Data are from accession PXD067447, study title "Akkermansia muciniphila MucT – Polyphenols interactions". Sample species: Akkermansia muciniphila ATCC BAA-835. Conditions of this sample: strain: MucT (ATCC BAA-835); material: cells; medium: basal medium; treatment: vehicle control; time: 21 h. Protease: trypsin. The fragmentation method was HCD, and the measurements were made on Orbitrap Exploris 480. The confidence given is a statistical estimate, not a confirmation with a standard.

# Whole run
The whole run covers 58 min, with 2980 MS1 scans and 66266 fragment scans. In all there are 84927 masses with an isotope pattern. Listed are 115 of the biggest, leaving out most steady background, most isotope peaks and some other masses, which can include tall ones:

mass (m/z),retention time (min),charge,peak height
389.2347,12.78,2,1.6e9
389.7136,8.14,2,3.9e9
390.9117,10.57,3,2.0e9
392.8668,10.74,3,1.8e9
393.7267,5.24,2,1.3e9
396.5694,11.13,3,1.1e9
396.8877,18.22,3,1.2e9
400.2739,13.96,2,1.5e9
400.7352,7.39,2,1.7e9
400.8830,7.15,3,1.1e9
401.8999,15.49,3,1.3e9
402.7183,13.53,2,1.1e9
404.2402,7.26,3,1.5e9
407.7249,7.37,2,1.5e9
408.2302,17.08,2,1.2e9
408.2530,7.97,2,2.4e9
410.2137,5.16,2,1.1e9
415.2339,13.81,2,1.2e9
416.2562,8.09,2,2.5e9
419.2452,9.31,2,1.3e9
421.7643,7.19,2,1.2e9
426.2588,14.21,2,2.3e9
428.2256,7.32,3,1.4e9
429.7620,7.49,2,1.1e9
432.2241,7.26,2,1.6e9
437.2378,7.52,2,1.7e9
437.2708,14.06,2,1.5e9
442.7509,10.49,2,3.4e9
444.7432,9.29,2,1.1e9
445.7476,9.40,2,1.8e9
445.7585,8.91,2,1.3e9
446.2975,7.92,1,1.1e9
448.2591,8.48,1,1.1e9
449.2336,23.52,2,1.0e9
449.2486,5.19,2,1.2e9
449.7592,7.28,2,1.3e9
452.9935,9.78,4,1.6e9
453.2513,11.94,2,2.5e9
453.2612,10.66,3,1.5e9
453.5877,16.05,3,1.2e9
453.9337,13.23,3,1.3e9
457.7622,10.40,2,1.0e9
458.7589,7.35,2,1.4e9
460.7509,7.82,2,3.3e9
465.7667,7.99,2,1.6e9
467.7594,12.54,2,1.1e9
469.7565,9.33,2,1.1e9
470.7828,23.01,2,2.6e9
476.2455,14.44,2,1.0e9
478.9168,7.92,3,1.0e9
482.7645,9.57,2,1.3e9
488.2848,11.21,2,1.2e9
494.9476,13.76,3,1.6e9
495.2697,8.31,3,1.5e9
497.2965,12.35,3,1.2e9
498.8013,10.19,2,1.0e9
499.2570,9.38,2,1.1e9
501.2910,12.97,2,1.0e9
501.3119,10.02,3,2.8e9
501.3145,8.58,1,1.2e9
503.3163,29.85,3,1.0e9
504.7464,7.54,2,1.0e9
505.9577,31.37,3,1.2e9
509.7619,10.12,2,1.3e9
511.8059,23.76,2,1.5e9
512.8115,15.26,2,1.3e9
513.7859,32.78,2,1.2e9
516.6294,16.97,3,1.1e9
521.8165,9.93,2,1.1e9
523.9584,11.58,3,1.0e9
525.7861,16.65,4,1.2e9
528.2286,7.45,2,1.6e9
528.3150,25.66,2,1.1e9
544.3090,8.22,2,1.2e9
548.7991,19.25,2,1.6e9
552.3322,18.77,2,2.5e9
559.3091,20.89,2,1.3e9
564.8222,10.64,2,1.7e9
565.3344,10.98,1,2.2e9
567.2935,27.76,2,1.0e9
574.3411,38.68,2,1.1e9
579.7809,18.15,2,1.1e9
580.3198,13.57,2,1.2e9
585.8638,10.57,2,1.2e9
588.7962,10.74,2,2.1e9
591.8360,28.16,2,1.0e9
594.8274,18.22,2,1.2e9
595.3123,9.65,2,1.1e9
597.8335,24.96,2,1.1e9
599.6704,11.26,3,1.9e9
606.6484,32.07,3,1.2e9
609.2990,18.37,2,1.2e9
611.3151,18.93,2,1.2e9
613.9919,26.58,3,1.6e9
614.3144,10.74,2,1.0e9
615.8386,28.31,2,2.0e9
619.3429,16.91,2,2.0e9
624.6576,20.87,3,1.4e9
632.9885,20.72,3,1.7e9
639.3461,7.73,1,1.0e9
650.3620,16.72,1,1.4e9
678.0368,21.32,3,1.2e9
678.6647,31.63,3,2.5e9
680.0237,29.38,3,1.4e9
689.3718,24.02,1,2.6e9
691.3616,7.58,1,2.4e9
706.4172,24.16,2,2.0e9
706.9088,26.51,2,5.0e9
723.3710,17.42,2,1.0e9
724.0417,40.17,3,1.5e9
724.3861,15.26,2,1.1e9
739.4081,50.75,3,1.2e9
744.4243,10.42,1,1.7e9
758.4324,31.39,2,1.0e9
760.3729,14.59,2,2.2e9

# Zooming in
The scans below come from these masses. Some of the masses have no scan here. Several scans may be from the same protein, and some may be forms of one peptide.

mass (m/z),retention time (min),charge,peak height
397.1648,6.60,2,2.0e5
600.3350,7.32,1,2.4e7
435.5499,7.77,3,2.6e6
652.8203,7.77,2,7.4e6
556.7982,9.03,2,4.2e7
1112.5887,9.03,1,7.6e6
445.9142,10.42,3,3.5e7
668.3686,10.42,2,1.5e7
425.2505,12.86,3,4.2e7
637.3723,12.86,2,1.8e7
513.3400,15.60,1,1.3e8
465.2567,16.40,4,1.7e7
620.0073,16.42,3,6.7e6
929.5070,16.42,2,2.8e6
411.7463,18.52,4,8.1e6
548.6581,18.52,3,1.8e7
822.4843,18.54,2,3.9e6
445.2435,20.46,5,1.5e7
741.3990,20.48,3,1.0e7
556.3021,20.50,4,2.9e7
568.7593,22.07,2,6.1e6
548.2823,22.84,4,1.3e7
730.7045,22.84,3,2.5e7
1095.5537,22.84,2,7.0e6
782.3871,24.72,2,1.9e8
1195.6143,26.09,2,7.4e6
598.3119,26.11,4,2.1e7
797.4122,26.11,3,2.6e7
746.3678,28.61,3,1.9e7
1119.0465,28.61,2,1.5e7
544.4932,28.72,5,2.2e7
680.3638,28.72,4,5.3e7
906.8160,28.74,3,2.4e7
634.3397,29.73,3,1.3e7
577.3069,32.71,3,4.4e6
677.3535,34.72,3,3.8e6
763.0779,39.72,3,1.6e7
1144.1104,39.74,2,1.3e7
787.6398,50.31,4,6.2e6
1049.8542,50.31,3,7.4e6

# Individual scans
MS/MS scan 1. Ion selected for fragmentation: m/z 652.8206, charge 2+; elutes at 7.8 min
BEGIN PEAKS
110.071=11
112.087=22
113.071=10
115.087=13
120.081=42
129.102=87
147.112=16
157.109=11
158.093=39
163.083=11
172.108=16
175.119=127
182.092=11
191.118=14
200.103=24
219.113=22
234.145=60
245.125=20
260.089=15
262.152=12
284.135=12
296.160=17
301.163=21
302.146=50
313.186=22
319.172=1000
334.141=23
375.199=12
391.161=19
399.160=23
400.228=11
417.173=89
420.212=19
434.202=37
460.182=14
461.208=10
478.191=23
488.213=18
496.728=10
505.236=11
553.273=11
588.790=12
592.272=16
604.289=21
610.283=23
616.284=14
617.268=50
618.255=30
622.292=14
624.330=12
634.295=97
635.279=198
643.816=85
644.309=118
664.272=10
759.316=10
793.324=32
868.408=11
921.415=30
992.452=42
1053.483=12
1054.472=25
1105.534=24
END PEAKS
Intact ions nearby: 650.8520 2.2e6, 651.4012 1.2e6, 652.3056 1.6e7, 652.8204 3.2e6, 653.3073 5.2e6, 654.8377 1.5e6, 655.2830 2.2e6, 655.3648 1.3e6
Peptide candidates:
* QALAKEEDADSK 99%
Source protein: Chaperone protein ClpB (clpB, B2UQD4)
Interpreted peaks:
129.102	y1-18
147.112	y1
172.108	a2
182.092	b2-18
200.103	b2
234.145	y2
296.160	b3-17
313.186	b3
420.212	y4
461.208	y8^2
488.213	y9-17^2
496.728	y9^2
553.273	y10^2
588.790	y11^2
624.330	b6-17
643.816	precursor-18^2
644.309	precursor-17^2
664.272	y6
793.324	y7
868.408	b8-17
921.415	y8
992.452	y9
1053.483	b10-18
1054.472	b10-17
1105.534	y10

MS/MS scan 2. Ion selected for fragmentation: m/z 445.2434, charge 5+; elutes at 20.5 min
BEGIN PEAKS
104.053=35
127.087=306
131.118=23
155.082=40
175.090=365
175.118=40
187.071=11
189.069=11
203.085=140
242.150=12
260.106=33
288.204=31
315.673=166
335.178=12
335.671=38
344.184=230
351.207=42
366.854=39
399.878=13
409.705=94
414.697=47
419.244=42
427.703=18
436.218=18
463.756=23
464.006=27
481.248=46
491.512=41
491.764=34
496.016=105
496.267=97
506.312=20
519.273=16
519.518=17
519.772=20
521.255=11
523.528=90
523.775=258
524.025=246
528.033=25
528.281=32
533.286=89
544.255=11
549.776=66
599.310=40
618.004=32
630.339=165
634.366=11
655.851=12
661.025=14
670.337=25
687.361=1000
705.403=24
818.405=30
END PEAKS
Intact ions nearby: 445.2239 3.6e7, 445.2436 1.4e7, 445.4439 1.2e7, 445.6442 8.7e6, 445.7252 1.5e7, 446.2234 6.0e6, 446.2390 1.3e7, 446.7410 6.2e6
Peptide candidates:
* LQEGERAKLVHMEERLGAR 90%
Source protein: Chaperone protein ClpB (clpB, B2UQD4)
Interpreted peaks:
104.053	immonium M
175.118	y1
242.150	b2
351.207	y6^2
366.854	y9^3
399.878	y10^3
481.248	y8^2
549.776	y9^2
599.310	y10^2
618.004	y16^3
655.851	y11^2
661.025	y17^3
Probably mixed in: AMGPNMLR/2 at m/z 445.22, with b2 203.085, b3 260.106, y2 288.204, y3 419.244, y4 533.286, y5 630.339, y6 687.361, y7 818.405

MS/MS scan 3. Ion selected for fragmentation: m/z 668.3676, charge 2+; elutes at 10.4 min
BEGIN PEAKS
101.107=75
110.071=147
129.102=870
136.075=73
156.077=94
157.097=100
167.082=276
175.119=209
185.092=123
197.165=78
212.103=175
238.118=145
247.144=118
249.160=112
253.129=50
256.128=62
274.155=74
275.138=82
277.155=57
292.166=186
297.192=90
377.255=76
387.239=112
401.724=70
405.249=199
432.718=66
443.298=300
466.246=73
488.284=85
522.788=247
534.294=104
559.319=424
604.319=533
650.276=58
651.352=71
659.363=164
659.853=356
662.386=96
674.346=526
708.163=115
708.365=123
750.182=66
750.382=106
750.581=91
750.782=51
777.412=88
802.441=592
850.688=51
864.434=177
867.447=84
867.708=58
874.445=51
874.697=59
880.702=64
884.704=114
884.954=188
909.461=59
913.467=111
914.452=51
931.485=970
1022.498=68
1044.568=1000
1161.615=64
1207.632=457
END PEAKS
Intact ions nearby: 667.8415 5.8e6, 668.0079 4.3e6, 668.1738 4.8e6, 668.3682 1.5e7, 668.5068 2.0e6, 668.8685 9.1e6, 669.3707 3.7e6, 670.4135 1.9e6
Peptide candidates:
* KYIEKDAALER 99%
Source protein: Chaperone protein ClpB (clpB, B2UQD4)
Interpreted peaks:
101.107	a1
136.075	immonium Y
175.119	y1
249.160	int. YI-28
274.155	b2-18
275.138	b2-17
277.155	int. YI
292.166	b2
377.255	a3
387.239	b3-18
401.724	y7^2
405.249	b3
466.246	y8^2
488.284	y4
522.788	y9^2
534.294	b4
559.319	y5
604.319	y10^2
659.363	precursor-18^2
659.853	precursor-17^2
662.386	b5
674.346	y6
777.412	b6
802.441	y7
913.467	y8-18
914.452	y8-17
931.485	y8
1044.568	y9
1161.615	b10
1207.632	y10

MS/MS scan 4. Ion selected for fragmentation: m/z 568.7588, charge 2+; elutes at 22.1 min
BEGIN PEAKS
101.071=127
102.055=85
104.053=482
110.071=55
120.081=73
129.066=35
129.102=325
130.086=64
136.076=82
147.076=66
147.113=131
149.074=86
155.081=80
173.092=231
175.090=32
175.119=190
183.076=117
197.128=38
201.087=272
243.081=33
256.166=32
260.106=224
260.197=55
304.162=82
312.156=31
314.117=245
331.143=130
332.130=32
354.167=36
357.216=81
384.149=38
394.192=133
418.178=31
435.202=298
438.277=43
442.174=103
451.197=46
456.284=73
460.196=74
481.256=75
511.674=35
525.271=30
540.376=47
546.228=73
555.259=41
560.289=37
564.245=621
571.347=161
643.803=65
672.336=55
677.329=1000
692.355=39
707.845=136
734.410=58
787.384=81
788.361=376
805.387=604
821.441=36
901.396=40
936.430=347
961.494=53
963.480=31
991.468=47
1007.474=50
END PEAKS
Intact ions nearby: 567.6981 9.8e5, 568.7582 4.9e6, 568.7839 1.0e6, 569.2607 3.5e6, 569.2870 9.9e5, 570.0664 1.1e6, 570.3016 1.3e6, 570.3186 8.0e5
Peptide candidates:
* EAMQLEMER 99%
Source protein: Chaperone protein ClpB (clpB, B2UQD4)
Interpreted peaks:
101.071	immonium Q
102.055	a1
104.053	immonium M
173.092	a2
175.119	y1
183.076	b2-18
201.087	b2
260.106	int. MQ
304.162	y2
314.117	b3-18
331.143	int. AMQ
332.130	b3
394.192	y6-18^2
418.178	y3-17
435.202	y3
442.174	b4-18
555.259	b5-18
564.245	y4
677.329	y5
787.384	y6-18
788.361	y6-17
805.387	y6
936.430	y7
1007.474	y8

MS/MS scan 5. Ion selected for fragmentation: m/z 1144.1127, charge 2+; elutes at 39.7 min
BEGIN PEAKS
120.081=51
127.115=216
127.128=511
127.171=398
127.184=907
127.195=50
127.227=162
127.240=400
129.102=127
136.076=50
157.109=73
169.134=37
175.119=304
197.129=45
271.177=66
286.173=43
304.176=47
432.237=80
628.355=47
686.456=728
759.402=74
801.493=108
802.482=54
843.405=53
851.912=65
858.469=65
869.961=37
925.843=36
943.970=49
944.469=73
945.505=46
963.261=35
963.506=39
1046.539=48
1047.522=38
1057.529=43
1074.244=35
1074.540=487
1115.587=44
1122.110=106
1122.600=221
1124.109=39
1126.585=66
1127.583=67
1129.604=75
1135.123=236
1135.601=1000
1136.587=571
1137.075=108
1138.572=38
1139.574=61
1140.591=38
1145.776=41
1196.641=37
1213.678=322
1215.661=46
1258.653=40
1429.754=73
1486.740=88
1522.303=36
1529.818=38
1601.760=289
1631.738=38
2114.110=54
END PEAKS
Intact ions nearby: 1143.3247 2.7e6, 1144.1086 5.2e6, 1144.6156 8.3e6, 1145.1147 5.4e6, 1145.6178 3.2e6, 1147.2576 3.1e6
Peptide candidates:
* RFQPVMVSEPSVEDTIAILR 99%
Source protein: Chaperone protein ClpB (clpB, B2UQD4)
Interpreted peaks:
120.081	immonium F
157.109	y1-18
169.134	int. PV-28
175.119	y1
197.129	int. PV
271.177	y2-17
304.176	b2
432.237	b3
628.355	b5
686.456	y6
759.402	b6
801.493	y7
843.405	b15-17^2
851.912	b15^2
858.469	b7
943.970	b17^2
944.469	b17^2 isotope
945.505	b8
1057.529	b9-17
1074.540	b9
1135.601	precursor-17^2
1196.641	y11-17
1213.678	y11
1429.754	y13
1486.740	b13
1601.760	b14
2114.110	y19-17

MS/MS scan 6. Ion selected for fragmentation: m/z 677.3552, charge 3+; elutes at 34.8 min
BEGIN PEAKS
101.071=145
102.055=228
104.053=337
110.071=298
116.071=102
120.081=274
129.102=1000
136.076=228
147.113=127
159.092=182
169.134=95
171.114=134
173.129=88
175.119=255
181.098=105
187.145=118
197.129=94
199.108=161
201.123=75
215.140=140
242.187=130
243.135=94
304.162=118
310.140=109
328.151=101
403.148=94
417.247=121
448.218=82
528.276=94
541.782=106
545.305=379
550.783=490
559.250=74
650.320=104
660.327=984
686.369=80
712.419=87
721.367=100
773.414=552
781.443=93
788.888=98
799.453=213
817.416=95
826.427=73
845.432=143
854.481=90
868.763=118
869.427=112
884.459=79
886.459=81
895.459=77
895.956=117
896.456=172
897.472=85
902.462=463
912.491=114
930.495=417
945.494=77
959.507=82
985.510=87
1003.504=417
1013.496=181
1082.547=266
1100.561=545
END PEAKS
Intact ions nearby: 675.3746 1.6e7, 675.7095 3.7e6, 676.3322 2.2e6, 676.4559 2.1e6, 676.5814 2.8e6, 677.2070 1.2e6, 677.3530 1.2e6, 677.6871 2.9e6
Peptide candidates:
* LKIELDSMPTEIDQIER 99%
Source protein: Chaperone protein ClpB (clpB, B2UQD4)
Interpreted peaks:
101.071	immonium Q
102.055	immonium E
104.053	immonium M
169.134	b3-18^2
171.114	int. PT-28
175.119	y1
181.098	int. PT-18
199.108	int. PT
215.140	int. IE-28
242.187	b2
243.135	int. IE
304.162	y2
310.140	int. PTE-18
328.151	int. PTE
417.247	y3
528.276	y4-17
541.782	y9-18^2
545.305	y4
550.783	y9^2
660.327	y5
712.419	b6
773.414	y6
781.443	b7-18
799.453	b7
884.459	y7-18
902.462	y7
912.491	b8-18
930.495	b8
1003.504	y8
1082.547	y9-18
1100.561	y9

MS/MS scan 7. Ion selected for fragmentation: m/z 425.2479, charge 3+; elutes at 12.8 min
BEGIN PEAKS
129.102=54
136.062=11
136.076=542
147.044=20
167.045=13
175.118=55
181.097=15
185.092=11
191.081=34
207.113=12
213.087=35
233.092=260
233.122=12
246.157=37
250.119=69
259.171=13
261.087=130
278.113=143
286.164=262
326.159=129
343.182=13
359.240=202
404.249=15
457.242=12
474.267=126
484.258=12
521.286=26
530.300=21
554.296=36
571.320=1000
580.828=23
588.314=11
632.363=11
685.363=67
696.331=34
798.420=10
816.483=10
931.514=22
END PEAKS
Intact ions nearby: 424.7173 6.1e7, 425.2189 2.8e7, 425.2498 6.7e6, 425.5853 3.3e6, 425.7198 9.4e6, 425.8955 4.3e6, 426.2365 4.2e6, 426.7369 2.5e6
Peptide candidates:
* ITKDLADLKEK 90%
Source protein: Chaperone protein ClpB (clpB, B2UQD4)
Interpreted peaks:
129.102	y1-18
259.171	y4^2
404.249	y3
530.300	y9^2
580.828	y10^2
632.363	y5
816.483	y7
931.514	y8
Probably mixed in: YNPDLAR/2 at m/z 424.72, with y1 175.118, y2 246.157, b2 278.113, y3 359.240, y4 474.267, y5 571.320, y6 685.363

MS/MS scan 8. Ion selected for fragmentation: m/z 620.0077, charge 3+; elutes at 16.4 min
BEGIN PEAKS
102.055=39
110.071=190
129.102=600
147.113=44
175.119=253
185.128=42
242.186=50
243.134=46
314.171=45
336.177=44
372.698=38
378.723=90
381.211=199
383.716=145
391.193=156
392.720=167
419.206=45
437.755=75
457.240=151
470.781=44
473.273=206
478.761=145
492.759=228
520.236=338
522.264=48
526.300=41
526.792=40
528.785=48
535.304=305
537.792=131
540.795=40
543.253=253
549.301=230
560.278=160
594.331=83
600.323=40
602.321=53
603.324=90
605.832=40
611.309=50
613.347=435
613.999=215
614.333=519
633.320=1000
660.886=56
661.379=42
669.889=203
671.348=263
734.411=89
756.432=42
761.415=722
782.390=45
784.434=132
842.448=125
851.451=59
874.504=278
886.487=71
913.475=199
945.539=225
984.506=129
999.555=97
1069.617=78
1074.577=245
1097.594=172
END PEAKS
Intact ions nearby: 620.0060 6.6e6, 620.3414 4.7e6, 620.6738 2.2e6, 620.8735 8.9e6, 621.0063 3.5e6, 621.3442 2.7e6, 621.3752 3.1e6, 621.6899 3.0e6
Peptide candidates:
* REQEKIEALKLESER 99%
Source protein: Chaperone protein ClpB (clpB, B2UQD4)
Interpreted peaks:
102.055	immonium E
175.119	y1
185.128	int. AL
242.186	int. KI
243.134	int. IE
314.171	int. IEA
336.177	b5^2
372.698	y6-17^2
381.211	y6^2
383.716	b6-18^2
391.193	y3
392.720	b6^2
437.755	y7^2
457.240	b7^2
473.273	y8^2
492.759	b8^2
520.236	y4
528.785	y9-18^2
537.792	y9^2
543.253	b4
549.301	b9^2
594.331	y10^2
613.347	b10^2
613.999	precursor-18^3
614.333	precursor-17^3
633.320	y5
660.886	b11-18^2
661.379	b11-17^2
669.889	b11^2
671.348	b5
734.411	b12^2
756.432	a6
761.415	y6
784.434	b6
842.448	b14^2
851.451	y14^2
874.504	y7
913.475	b7
945.539	y8
984.506	b8
1074.577	y9
1097.594	b9

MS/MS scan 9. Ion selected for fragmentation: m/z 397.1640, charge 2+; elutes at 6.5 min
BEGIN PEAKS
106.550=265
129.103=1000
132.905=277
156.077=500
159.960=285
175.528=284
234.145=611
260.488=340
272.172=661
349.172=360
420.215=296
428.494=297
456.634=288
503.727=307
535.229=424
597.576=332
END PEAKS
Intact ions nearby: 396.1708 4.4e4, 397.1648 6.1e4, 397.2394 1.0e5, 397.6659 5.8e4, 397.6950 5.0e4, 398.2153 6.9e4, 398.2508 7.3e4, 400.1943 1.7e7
Peptide candidates:
* EEDADSK 99%
Source protein: Chaperone protein ClpB (clpB, B2UQD4)
Interpreted peaks:
129.103	y1-18
234.145	y2
349.172	y3
420.215	y4
535.229	y5

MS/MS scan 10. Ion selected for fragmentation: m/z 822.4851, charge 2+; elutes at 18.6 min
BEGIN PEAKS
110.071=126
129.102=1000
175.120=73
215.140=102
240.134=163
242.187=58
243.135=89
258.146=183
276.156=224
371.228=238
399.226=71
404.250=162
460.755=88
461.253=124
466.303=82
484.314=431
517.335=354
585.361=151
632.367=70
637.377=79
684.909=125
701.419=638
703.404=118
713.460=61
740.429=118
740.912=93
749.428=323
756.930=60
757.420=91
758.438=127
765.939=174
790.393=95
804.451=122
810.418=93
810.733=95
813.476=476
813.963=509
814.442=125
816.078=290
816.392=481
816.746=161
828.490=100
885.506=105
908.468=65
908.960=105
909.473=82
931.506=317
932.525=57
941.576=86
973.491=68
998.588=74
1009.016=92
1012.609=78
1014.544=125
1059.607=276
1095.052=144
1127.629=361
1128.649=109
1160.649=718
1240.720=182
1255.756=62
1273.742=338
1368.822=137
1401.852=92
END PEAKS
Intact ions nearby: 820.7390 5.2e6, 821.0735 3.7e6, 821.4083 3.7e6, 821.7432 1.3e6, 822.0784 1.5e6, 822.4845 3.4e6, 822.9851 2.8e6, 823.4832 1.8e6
Compared with scan 7, the neutral mass is about 370.23 Da heavier. The peaks in common include scan 7's y3, y5 and y8. Moved by the same mass, divided by the ion's charge: scan 7's y10^2 to 765.939 (y13^2 here).
Peptide candidates:
* LEKITKDLADLKEK 99%
Source protein: Chaperone protein ClpB (clpB, B2UQD4)
Interpreted peaks:
129.102	y1-18
215.140	a2
242.187	int. KI
243.135	b2
258.146	y2-18
276.156	y2
371.228	b3
404.250	y3
466.303	b4-18
484.314	b4
517.335	y4
585.361	b5
632.367	y5
637.377	y11^2
684.909	b12^2
701.419	y12^2
703.404	y6
713.460	b6
740.429	b13-18^2
740.912	b13-17^2
749.428	b13^2
756.930	y13-18^2
757.420	y13-17^2
765.939	y13^2
813.476	precursor-18^2
813.963	precursor-17^2
828.490	b7
931.506	y8
941.576	b8
1012.609	b9
1059.607	y9
1127.629	b10
1160.649	y10
1240.720	b11
1273.742	y11
1368.822	b12
1401.852	y12

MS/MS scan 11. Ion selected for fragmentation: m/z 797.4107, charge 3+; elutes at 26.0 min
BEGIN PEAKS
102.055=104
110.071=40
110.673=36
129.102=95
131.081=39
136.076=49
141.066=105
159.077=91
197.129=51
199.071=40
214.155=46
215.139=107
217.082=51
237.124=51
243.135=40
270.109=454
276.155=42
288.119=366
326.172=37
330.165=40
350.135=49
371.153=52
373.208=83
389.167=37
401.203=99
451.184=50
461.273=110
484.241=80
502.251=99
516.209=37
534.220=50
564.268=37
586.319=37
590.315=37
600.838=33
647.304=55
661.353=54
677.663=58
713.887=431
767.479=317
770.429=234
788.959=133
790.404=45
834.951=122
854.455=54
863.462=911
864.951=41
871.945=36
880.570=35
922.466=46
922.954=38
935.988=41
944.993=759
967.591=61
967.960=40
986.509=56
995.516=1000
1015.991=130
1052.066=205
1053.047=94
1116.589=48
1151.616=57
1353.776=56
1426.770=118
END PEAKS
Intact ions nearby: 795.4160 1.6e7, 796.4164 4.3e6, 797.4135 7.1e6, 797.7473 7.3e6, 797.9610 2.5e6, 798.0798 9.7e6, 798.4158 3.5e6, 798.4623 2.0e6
Peptide candidates:
* ASEITYGELPEAQRALAEGKEK 99%
Source protein: Chaperone protein ClpB (clpB, B2UQD4)
Interpreted peaks:
102.055	immonium E
129.102	y1-18
131.081	a2
136.076	immonium Y
141.066	b2-18
159.077	b2
197.129	int. IT-18
199.071	int. SE-18
215.139	int. IT
217.082	int. SE
243.135	int. EI
270.109	b3-18
276.155	y2
288.119	b3
330.165	int. SEI
350.135	int. YGE
373.208	a4
401.203	b4
451.184	int. TYGE
461.273	y4
484.241	b5-18
502.251	b5
590.315	y5
600.838	y11^2
647.304	b6-18
661.353	y6
713.887	y13^2
770.429	y14^2
834.951	y15^2
854.455	y16-18^2
863.462	y16^2
935.988	y17-18^2
944.993	y17^2
986.509	y18-18^2
995.516	y18^2
1052.066	y19^2
1116.589	y20^2
1426.770	y13

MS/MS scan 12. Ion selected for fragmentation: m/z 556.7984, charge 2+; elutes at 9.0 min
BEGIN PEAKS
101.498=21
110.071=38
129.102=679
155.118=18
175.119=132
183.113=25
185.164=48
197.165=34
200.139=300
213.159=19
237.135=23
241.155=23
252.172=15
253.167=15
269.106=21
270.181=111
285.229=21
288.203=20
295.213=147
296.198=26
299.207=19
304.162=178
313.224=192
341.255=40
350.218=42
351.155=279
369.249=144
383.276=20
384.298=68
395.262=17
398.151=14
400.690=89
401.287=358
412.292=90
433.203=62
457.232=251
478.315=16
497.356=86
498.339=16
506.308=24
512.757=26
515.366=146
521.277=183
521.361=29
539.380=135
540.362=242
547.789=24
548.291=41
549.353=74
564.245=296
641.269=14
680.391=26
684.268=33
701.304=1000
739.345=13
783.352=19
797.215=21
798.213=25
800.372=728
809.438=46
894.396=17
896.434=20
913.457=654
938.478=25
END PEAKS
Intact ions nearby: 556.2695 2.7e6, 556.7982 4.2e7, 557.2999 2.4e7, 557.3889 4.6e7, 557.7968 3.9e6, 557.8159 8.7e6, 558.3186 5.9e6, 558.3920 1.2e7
Peptide candidates:
* AKLVHMEER 99%
Source protein: Chaperone protein ClpB (clpB, B2UQD4)
Interpreted peaks:
110.071	immonium H
175.119	y1
183.113	b2-17
185.164	int. LV-28
200.139	b2
213.159	int. LV
237.135	int. VH
269.106	int. HM
285.229	a3
295.213	b3-18
296.198	b3-17
304.162	y2
313.224	b3
341.255	int. KLV
350.218	int. LVH
351.155	y5^2
384.298	a4
395.262	b4-17
398.151	int. HME
400.690	y6^2
412.292	b4
433.203	y3
457.232	y7^2
478.315	int. KLVH
521.277	y8^2
547.789	precursor-18^2
548.291	precursor-17^2
549.353	b5
564.245	y4
680.391	b6
701.304	y5
783.352	y6-17
800.372	y6
809.438	b7
896.434	y7-17
913.457	y7
938.478	b8

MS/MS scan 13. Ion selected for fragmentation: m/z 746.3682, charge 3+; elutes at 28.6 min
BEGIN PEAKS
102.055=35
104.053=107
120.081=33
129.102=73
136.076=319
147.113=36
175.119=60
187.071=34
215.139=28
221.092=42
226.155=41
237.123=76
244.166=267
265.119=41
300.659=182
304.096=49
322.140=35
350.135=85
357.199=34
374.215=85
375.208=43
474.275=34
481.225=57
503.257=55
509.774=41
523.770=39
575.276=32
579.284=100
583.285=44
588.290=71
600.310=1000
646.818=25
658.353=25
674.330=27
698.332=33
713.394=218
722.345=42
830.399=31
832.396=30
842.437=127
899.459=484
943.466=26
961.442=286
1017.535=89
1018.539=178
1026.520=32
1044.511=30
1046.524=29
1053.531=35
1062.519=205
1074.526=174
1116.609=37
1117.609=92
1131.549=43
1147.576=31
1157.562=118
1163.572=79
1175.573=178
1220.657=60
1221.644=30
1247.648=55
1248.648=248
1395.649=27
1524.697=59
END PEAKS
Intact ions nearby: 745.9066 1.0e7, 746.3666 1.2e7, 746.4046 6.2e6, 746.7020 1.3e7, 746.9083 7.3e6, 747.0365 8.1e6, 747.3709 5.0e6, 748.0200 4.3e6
Peptide candidates:
* MGDLTRASEITYGELPEAQR 99%
Source protein: Chaperone protein ClpB (clpB, B2UQD4)
Interpreted peaks:
102.055	immonium E
104.053	immonium M
136.076	immonium Y
175.119	y1
187.071	int. GE
215.139	int. LT
221.092	int. YG
237.123	int. TY-28
265.119	int. TY
300.659	y5^2
304.096	b3
322.140	int. TYG
350.135	int. YGE
357.199	y6^2
374.215	y3
481.225	b9^2
503.257	y4
579.284	b11-18^2
583.285	y5-17
588.290	b11^2
600.310	y5
674.330	b6
698.332	b13^2
713.394	y6
832.396	b8
842.437	y7
899.459	y8
961.442	b9
1044.511	y9-18
1046.524	a10
1053.531	y19^2
1062.519	y9
1074.526	b10
1147.576	a11
1157.562	b11-18
1163.572	y10
1175.573	b11
1395.649	b13
1524.697	b14
Probably mixed in: LREYGLAVDVMPK/2 at m/z 745.90, with y1 147.113, y2 244.166, y3 375.208, y4 474.275, b9 1017.535, b10 1116.609, b11 1247.648

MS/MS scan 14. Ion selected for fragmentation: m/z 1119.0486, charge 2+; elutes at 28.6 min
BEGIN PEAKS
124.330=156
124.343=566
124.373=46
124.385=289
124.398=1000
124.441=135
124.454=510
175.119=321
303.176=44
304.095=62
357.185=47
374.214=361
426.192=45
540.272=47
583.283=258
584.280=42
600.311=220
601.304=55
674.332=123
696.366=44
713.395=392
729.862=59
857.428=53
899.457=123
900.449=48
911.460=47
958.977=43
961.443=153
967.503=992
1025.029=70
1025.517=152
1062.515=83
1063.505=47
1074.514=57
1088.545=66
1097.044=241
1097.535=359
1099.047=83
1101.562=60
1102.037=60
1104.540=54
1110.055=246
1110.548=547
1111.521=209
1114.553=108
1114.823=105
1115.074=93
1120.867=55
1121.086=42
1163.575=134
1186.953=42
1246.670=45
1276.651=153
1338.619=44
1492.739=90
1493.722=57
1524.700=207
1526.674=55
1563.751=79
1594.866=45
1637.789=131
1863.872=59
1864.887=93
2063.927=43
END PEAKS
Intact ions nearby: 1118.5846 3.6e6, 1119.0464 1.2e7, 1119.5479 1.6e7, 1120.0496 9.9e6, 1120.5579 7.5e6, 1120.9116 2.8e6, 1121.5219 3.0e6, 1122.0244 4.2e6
Same neutral mass as scan 13, at another charge and at about the same time. Shared peaks include that scan's b14, y1, y3, y5, y6, y8, y9 and y10.
Peptide candidates:
* MGDLTRASEITYGELPEAQR 99%
Source protein: Chaperone protein ClpB (clpB, B2UQD4)
Interpreted peaks:
175.119	y1
303.176	y2
304.095	b3
357.185	y3-17
374.214	y3
583.283	y5-17
600.311	y5
674.332	b6
696.366	y6-17
713.395	y6
899.457	y8
958.977	y17-17^2
961.443	b9
967.503	y17^2
1025.029	y18^2
1062.515	y9
1074.514	b10
1110.055	precursor-18^2
1110.548	precursor-17^2
1163.575	y10
1276.651	y11
1338.619	b12
1492.739	y13
1524.700	b14
1563.751	y14
1637.789	b15
1863.872	b17
1864.887	b17 isotope

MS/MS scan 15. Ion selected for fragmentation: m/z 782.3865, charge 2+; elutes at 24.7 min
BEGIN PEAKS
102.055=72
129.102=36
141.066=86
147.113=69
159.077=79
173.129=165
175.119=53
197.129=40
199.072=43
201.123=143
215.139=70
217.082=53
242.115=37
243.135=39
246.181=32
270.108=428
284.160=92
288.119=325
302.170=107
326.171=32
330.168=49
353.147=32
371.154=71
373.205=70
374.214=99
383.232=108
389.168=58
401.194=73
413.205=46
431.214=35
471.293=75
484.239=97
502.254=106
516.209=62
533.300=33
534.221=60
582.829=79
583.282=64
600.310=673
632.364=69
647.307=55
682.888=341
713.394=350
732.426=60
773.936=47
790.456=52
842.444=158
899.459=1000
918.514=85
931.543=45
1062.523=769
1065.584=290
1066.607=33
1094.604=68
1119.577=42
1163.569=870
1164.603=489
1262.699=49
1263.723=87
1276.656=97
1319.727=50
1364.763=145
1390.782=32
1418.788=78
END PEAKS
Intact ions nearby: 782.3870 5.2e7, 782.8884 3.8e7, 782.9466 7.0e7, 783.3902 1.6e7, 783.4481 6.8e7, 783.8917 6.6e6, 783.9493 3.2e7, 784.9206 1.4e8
Relative to scan 14, this peptide measures about 673.32 Da lighter. Recurring here: scan 14's y1, y3, y5, y6, y8, y9, y10 and y11. Shifted by that mass: that scan's b9 to 288.119 (b3 here).
Peptide candidates:
* ASEITYGELPEAQR 99%
Source protein: Chaperone protein ClpB (clpB, B2UQD4)
Interpreted peaks:
102.055	immonium E
141.066	b2-18
159.077	b2
175.119	y1
197.129	int. IT-18
199.072	int. SE-18
215.139	int. IT
217.082	int. SE
243.135	int. EI
270.108	b3-18
288.119	b3
330.168	int. SEI
374.214	y3
413.205	y7-17^2
431.214	int. SEIT
484.239	b5-18
502.254	b5
583.282	y5-17
600.310	y5
647.307	b6-18
713.394	y6
842.444	y7
899.459	y8
1062.523	y9
1163.569	y10
1276.656	y11
Probably mixed in: TVTVVFQRYPAGVK/2 at m/z 782.95, with y1 147.113, b2 201.123, y2 246.181, b3 302.170, y5 471.293, y7 790.456, y8 918.514, b8 931.543, y9 1065.584, b9 1094.604, y11 1263.723, y12 1364.763, b13 1418.788

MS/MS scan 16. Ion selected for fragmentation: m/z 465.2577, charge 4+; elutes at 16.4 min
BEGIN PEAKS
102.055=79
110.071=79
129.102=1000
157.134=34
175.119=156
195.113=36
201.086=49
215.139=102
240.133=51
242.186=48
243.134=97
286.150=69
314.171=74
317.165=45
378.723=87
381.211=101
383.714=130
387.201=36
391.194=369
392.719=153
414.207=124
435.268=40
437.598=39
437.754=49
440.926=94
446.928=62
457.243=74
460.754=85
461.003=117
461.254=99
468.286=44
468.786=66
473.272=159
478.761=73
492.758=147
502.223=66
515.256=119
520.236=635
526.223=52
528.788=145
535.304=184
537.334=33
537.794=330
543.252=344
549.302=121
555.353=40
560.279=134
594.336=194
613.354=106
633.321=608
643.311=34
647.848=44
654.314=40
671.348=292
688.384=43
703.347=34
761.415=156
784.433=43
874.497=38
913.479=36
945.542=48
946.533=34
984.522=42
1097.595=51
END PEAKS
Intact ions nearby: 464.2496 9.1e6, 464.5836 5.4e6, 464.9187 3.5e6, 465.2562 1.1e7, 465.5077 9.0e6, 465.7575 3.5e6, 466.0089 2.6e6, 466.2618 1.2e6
Same neutral mass as scan 8, at another charge and at about the same time. Recurring here: scan 8's y6, y6^2, y7, y7^2, y8, y8^2, y9^2 and y10^2.
Peptide candidates:
* REQEKIEALKLESER 99%
Source protein: Chaperone protein ClpB (clpB, B2UQD4)
Interpreted peaks:
102.055	immonium E
175.119	y1
201.086	int. EA
215.139	int. IE-28
242.186	int. KI
243.134	int. IE
286.150	b2
314.171	int. IEA
317.165	y5^2
381.211	y6^2
383.714	b6-18^2
391.194	y3
392.719	b6^2
414.207	b3
437.754	y7^2
446.928	b11^3
457.243	b7^2
460.754	precursor-18^4
461.003	precursor-17^4
461.254	precursor-17^4 isotope
473.272	y8^2
492.758	b8^2
502.223	y4-18
515.256	a4
520.236	y4
526.223	b4-17
528.788	y9-18^2
537.794	y9^2
543.252	b4
549.302	b9^2
594.336	y10^2
613.354	b10^2
633.321	y5
671.348	b5
761.415	y6
784.433	b6
874.497	y7
913.479	b7
945.542	y8
1097.595	b9

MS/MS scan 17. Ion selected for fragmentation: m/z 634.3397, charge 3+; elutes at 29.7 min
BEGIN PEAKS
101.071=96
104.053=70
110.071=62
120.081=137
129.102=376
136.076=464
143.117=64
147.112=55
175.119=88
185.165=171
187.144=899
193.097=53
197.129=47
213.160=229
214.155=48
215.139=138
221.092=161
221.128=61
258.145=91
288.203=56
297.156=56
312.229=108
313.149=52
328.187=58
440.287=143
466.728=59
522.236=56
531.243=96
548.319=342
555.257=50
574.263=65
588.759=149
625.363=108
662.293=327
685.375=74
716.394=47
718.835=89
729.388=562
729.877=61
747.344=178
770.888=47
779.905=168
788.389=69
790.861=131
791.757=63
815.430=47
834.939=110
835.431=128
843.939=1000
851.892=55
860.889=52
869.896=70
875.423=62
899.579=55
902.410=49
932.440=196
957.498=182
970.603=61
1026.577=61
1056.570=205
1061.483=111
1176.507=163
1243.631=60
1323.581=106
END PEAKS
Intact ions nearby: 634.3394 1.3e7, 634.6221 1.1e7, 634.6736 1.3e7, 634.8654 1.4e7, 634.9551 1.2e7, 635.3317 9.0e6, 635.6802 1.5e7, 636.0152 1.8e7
Peptide candidates:
* TIGATTLDEYRKYIEK 90%
Source protein: Chaperone protein ClpB (clpB, B2UQD4)
Interpreted peaks:
129.102	y1-18
136.076	immonium Y
147.112	y1
187.144	a2
197.129	b2-18
215.139	b2
258.145	y2-18
729.388	y11^2
779.905	y12^2
815.430	y13^2
834.939	y14-18^2
835.431	y14-17^2
843.939	y14^2
1243.631	y9
Probably mixed in: YGTSGLFDEGSCHPYLR/3 at m/z 634.62, with y1 175.119, b2 221.092, y2 288.203, y4 548.319, y5 685.375, y6 788.389, y7 875.423, y8 932.440, y9 1061.483, y10 1176.507, y11 1323.581

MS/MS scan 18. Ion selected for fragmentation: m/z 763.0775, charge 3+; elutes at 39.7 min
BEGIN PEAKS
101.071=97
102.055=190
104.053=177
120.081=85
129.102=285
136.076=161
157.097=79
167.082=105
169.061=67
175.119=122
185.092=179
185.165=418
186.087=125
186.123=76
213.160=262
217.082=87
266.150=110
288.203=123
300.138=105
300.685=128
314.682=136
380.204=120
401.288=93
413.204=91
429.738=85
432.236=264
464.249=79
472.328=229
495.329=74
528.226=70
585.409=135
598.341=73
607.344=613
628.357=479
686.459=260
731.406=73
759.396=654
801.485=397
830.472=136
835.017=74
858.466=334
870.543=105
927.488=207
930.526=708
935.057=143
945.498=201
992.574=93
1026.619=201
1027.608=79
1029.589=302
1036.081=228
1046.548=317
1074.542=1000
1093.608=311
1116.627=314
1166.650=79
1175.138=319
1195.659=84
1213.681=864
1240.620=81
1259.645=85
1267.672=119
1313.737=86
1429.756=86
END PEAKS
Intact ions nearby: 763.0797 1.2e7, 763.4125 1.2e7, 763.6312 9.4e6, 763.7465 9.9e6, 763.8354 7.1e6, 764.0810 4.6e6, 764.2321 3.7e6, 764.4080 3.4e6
The same neutral mass as scan 5, in a different charge state and at about the same time. Shared peaks include scan 5's b7, b8, b9, y1, y6, y7, y11 and y13.
Peptide candidates:
* RFQPVMVSEPSVEDTIAILR 99%
Source protein: Chaperone protein ClpB (clpB, B2UQD4)
Interpreted peaks:
101.071	immonium Q
102.055	immonium E
104.053	immonium M
120.081	immonium F
157.097	int. PS-28
167.082	int. PS-18
175.119	y1
185.092	int. PS
217.082	int. SE
288.203	y2
314.682	b5^2
380.204	b6^2
401.288	y3
413.204	int. VSEP
429.738	b7^2
432.236	b3
464.249	b8-18^2
472.328	y4
585.409	y5
598.341	y11-18^2
607.344	y11^2
628.357	b5
686.459	y6
731.406	a6
759.396	b6
801.485	y7
830.472	a7
858.466	b7
927.488	b8-18
930.526	y8
945.498	b8
1029.589	y9
1046.548	a9
1074.542	b9
1116.627	y10
1195.659	y11-18
1213.681	y11
1240.620	b11-18
1429.756	y13

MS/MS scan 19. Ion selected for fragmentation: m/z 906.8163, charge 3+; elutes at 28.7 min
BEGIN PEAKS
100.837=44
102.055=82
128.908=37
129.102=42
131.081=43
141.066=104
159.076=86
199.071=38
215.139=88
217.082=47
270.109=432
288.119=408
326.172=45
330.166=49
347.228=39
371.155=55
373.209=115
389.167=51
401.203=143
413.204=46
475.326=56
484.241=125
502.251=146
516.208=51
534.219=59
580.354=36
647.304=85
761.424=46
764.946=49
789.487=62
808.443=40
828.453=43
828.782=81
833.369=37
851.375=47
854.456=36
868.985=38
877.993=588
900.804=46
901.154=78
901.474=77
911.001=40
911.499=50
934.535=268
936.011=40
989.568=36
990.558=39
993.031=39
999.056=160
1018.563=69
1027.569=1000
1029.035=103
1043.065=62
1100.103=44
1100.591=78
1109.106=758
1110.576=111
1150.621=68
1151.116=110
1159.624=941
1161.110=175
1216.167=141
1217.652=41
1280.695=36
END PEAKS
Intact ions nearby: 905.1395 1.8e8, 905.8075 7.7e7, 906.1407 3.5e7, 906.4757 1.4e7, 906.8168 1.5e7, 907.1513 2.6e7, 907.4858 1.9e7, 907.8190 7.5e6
Compared with scan 11, this peptide measures about 328.22 Da heavier. Shared peaks include that scan's b2, b3, b4 and b5. Shifted by that mass, divided by the ion's charge: scan 11's y4 to 789.487 (y7 here), y6 to 989.568 (y9 here), y11^2 to 764.946 (y14^2 here), y13^2 to 877.993 (y16^2 here), y14^2 to 934.535 (y17^2 here).
Peptide candidates:
* ASEITYGELPEAQRALAEGKEKLSK 99%
Source protein: Chaperone protein ClpB (clpB, B2UQD4)
Interpreted peaks:
102.055	immonium E
129.102	y1-18
131.081	a2
141.066	b2-18
159.076	b2
199.071	int. SE-18
215.139	int. IT
217.082	int. SE
270.109	b3-18
288.119	b3
330.166	int. SEI
347.228	y3
373.209	a4
401.203	b4
475.326	y4
484.241	b5-18
502.251	b5
647.304	b6-18
764.946	y14^2
789.487	y7
833.369	b8-18
851.375	b8
868.985	y16-18^2
877.993	y16^2
900.804	precursor-18^3
934.535	y17^2
989.568	y9
999.056	y18^2
1018.563	y19-18^2
1027.569	y19^2
1100.103	y20-18^2
1100.591	y20-17^2
1109.106	y20^2
1150.621	y21-18^2
1151.116	y21-17^2
1159.624	y21^2
1216.167	y22^2
1280.695	y23^2

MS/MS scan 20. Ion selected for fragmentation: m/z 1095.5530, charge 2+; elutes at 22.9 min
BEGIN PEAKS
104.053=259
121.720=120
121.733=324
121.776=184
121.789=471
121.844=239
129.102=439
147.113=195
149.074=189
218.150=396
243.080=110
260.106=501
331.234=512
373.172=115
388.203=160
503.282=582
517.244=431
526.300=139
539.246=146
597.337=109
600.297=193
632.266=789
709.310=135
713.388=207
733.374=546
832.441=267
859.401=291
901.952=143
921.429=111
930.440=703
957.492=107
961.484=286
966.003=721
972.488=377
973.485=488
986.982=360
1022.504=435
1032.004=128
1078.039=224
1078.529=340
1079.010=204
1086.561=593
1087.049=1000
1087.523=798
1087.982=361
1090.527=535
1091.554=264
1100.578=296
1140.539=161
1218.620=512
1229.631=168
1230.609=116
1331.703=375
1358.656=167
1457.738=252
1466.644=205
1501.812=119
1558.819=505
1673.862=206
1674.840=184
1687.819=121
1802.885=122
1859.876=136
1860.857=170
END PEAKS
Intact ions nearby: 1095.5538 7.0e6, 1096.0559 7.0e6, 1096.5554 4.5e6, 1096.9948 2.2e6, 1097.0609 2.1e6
Peptide candidates:
* MQKEDGGLLKEEVTEGDIAK 99%
Source protein: Chaperone protein ClpB (clpB, B2UQD4)
Interpreted peaks:
104.053	immonium M
129.102	y1-18
147.113	y1
218.150	y2
243.080	b2-17
260.106	b2
331.234	y3
373.172	int. KED
388.203	b3
503.282	y5
517.244	b4
632.266	b5
733.374	y7
832.441	y8
859.401	b8
901.952	y17^2
921.429	b17-18^2
930.440	b17^2
957.492	y18-17^2
961.484	y9
966.003	y18^2
972.488	b9
986.982	b18^2
1022.504	b19^2
1087.049	precursor-17^2
1090.527	y10
1100.578	b10
1218.620	y11
1229.631	b11
1331.703	y12
1358.656	b12
1457.738	b13
1501.812	y14
1558.819	y15
1673.862	y16
1687.819	b15
1859.876	b17

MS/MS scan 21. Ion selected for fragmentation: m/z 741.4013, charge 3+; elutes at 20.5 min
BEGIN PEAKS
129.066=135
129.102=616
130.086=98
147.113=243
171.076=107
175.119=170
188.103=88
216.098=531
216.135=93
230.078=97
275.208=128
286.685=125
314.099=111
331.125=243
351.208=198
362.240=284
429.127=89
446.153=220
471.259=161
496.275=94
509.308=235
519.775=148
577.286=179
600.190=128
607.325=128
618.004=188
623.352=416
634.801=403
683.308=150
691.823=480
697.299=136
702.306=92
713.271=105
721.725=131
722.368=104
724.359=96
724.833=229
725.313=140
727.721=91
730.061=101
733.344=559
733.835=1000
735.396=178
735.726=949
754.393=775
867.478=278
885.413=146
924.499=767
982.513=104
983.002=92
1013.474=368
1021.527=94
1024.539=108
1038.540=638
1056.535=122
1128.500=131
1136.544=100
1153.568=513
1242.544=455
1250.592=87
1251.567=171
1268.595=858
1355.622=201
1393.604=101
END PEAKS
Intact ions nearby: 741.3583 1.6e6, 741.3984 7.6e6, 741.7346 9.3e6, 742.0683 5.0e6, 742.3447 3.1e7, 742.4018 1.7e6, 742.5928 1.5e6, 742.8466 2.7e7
Same neutral mass as scan 2, in a different charge state and at about the same time. Recurring here: scan 2's y1, y6^2 and y16^3.
Peptide candidates:
* LQEGERAKLVHMEERLGAR 60%
Source protein: Chaperone protein ClpB (clpB, B2UQD4), if the peptide is right
Interpreted peaks:
175.119	y1
286.685	y5^2
351.208	y6^2
618.004	y16^3
735.396	precursor-18^3
735.726	precursor-17^3
982.513	y17-17^2
1024.539	b18^2
Probably mixed in: TNDDNGLMNFSKK/2 at m/z 742.35, with y1 147.113, b2 216.098, y2 275.208, b3 331.125, y3 362.240, b4 446.153, y4 509.308, y5 623.352, y6 754.393, y7 867.478, y8 924.499, y9 1038.540, y10 1153.568, y11 1268.595

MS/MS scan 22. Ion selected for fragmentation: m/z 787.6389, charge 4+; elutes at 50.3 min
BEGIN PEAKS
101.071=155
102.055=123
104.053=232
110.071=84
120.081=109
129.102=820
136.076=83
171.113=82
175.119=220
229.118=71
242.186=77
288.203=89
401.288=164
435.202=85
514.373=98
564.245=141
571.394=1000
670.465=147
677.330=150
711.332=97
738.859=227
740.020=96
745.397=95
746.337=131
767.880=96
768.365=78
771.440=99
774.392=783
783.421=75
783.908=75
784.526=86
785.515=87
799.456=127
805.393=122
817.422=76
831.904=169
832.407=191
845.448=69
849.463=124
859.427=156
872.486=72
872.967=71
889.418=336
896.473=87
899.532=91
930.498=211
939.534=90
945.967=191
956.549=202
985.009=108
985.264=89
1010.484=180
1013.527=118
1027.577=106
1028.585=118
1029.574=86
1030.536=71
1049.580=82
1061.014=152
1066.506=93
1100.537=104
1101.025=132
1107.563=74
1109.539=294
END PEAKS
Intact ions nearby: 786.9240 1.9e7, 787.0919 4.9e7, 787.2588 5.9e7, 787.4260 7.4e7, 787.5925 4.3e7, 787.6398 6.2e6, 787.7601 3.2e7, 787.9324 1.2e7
Against scan 6, the neutral mass is about 1117.48 Da heavier. Recurring here: scan 6's b2, b7, b8 and y1. Shifted by that mass, divided by the ion's charge: that scan's y9^2 to 1109.539 (y18^2 here).
Peptide candidates:
* LKIELDSMPTEIDQIEREAMQLEMER 99%
Source protein: Chaperone protein ClpB (clpB, B2UQD4)
Interpreted peaks:
101.071	immonium Q
102.055	immonium E
104.053	immonium M
175.119	y1
242.186	b2
435.202	y3
564.245	y4
677.330	y5
711.332	y11^2
740.020	y18^3
767.880	y12^2
799.456	b7
805.393	y6
831.904	y13^2
832.407	y13^2 isotope
889.418	y14^2
930.498	b8
945.967	y15^2
1010.484	y16^2
1061.014	y17^2
1100.537	y18-18^2
1101.025	y18-17^2
1109.539	y18^2

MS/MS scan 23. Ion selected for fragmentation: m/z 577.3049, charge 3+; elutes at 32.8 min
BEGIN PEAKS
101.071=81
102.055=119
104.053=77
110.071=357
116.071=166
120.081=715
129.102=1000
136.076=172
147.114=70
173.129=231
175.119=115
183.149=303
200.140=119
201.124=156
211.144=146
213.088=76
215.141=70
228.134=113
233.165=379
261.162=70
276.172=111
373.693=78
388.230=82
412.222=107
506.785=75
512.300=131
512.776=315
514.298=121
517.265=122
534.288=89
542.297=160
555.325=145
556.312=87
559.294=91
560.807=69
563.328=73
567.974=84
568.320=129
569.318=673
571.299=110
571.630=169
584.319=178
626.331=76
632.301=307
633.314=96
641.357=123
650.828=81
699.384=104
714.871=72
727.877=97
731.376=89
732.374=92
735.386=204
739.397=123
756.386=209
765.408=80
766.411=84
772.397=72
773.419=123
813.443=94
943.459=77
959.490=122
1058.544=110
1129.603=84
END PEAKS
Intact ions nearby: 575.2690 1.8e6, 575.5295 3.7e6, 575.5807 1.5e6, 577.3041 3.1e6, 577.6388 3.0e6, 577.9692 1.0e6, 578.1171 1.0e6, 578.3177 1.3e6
Peptide candidates:
* FLPDKAVDLVDEAAAR 90%
Source protein: Chaperone protein ClpB (clpB, B2UQD4)
Interpreted peaks:
102.055	immonium E
120.081	immonium F
175.119	y1
233.165	a2
261.162	b2
388.230	y4
412.222	int. PDKA
517.265	y5
571.299	precursor-18^3
571.630	precursor-17^3
584.319	b5-17
632.301	y6
731.376	y7
735.386	y14^2
959.490	y9
1058.544	y10
1129.603	y11

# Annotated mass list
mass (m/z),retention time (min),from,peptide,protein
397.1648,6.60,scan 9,EEDADSK,clpB
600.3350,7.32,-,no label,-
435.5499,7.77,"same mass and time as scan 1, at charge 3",QALAKEEDADSK,clpB
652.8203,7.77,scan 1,QALAKEEDADSK,clpB
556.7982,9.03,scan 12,AKLVHMEER,clpB
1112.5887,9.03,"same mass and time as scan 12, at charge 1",AKLVHMEER,clpB
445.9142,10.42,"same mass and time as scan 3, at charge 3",KYIEKDAALER,clpB
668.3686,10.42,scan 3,KYIEKDAALER,clpB
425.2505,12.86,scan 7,ITKDLADLKEK,clpB
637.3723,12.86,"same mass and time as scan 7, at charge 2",ITKDLADLKEK,clpB
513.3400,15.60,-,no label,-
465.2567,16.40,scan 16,REQEKIEALKLESER,clpB
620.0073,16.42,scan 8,REQEKIEALKLESER,clpB
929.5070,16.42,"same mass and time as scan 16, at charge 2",REQEKIEALKLESER,clpB
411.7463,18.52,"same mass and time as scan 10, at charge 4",LEKITKDLADLKEK,clpB
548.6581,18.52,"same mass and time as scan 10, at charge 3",LEKITKDLADLKEK,clpB
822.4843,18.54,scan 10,LEKITKDLADLKEK,clpB
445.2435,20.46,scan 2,LQEGERAKLVHMEERLGAR,clpB
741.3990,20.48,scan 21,LQEGERAKLVHMEERLGAR (uncertain),"clpB, if the peptide is right"
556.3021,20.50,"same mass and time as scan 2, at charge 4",LQEGERAKLVHMEERLGAR,clpB
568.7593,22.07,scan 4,EAMQLEMER,clpB
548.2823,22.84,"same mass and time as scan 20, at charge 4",MQKEDGGLLKEEVTEGDIAK,clpB
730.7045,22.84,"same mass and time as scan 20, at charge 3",MQKEDGGLLKEEVTEGDIAK,clpB
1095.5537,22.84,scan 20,MQKEDGGLLKEEVTEGDIAK,clpB
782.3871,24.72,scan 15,ASEITYGELPEAQR,clpB
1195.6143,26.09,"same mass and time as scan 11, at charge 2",ASEITYGELPEAQRALAEGKEK,clpB
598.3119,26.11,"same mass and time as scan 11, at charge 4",ASEITYGELPEAQRALAEGKEK,clpB
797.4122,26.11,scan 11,ASEITYGELPEAQRALAEGKEK,clpB
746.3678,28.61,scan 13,MGDLTRASEITYGELPEAQR,clpB
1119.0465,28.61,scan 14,MGDLTRASEITYGELPEAQR,clpB
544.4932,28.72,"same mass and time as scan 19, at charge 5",ASEITYGELPEAQRALAEGKEKLSK,clpB
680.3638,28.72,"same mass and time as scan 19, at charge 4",ASEITYGELPEAQRALAEGKEKLSK,clpB
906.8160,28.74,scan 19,ASEITYGELPEAQRALAEGKEKLSK,clpB
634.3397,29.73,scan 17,TIGATTLDEYRKYIEK,clpB
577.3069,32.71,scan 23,FLPDKAVDLVDEAAAR,clpB
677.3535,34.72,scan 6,LKIELDSMPTEIDQIER,clpB
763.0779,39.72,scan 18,RFQPVMVSEPSVEDTIAILR,clpB
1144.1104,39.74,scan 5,RFQPVMVSEPSVEDTIAILR,clpB
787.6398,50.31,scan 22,LKIELDSMPTEIDQIEREAMQLEMER,clpB
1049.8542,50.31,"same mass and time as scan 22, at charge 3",LKIELDSMPTEIDQIEREAMQLEMER,clpB

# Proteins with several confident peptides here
- Scans 1, 2, 3, 4, 5, 6, 7, 8, 9, 10, 11, 12, 13, 14, 15, 16, 17, 18, 19, 20, 22 and 23: 19 peptides of Chaperone protein ClpB (clpB, B2UQD4). These scans cover residues 309-350, 384-437, 440-453, 473-487, 491-541 and 554-572 of its 860 residues. Scan 21 may belong here too.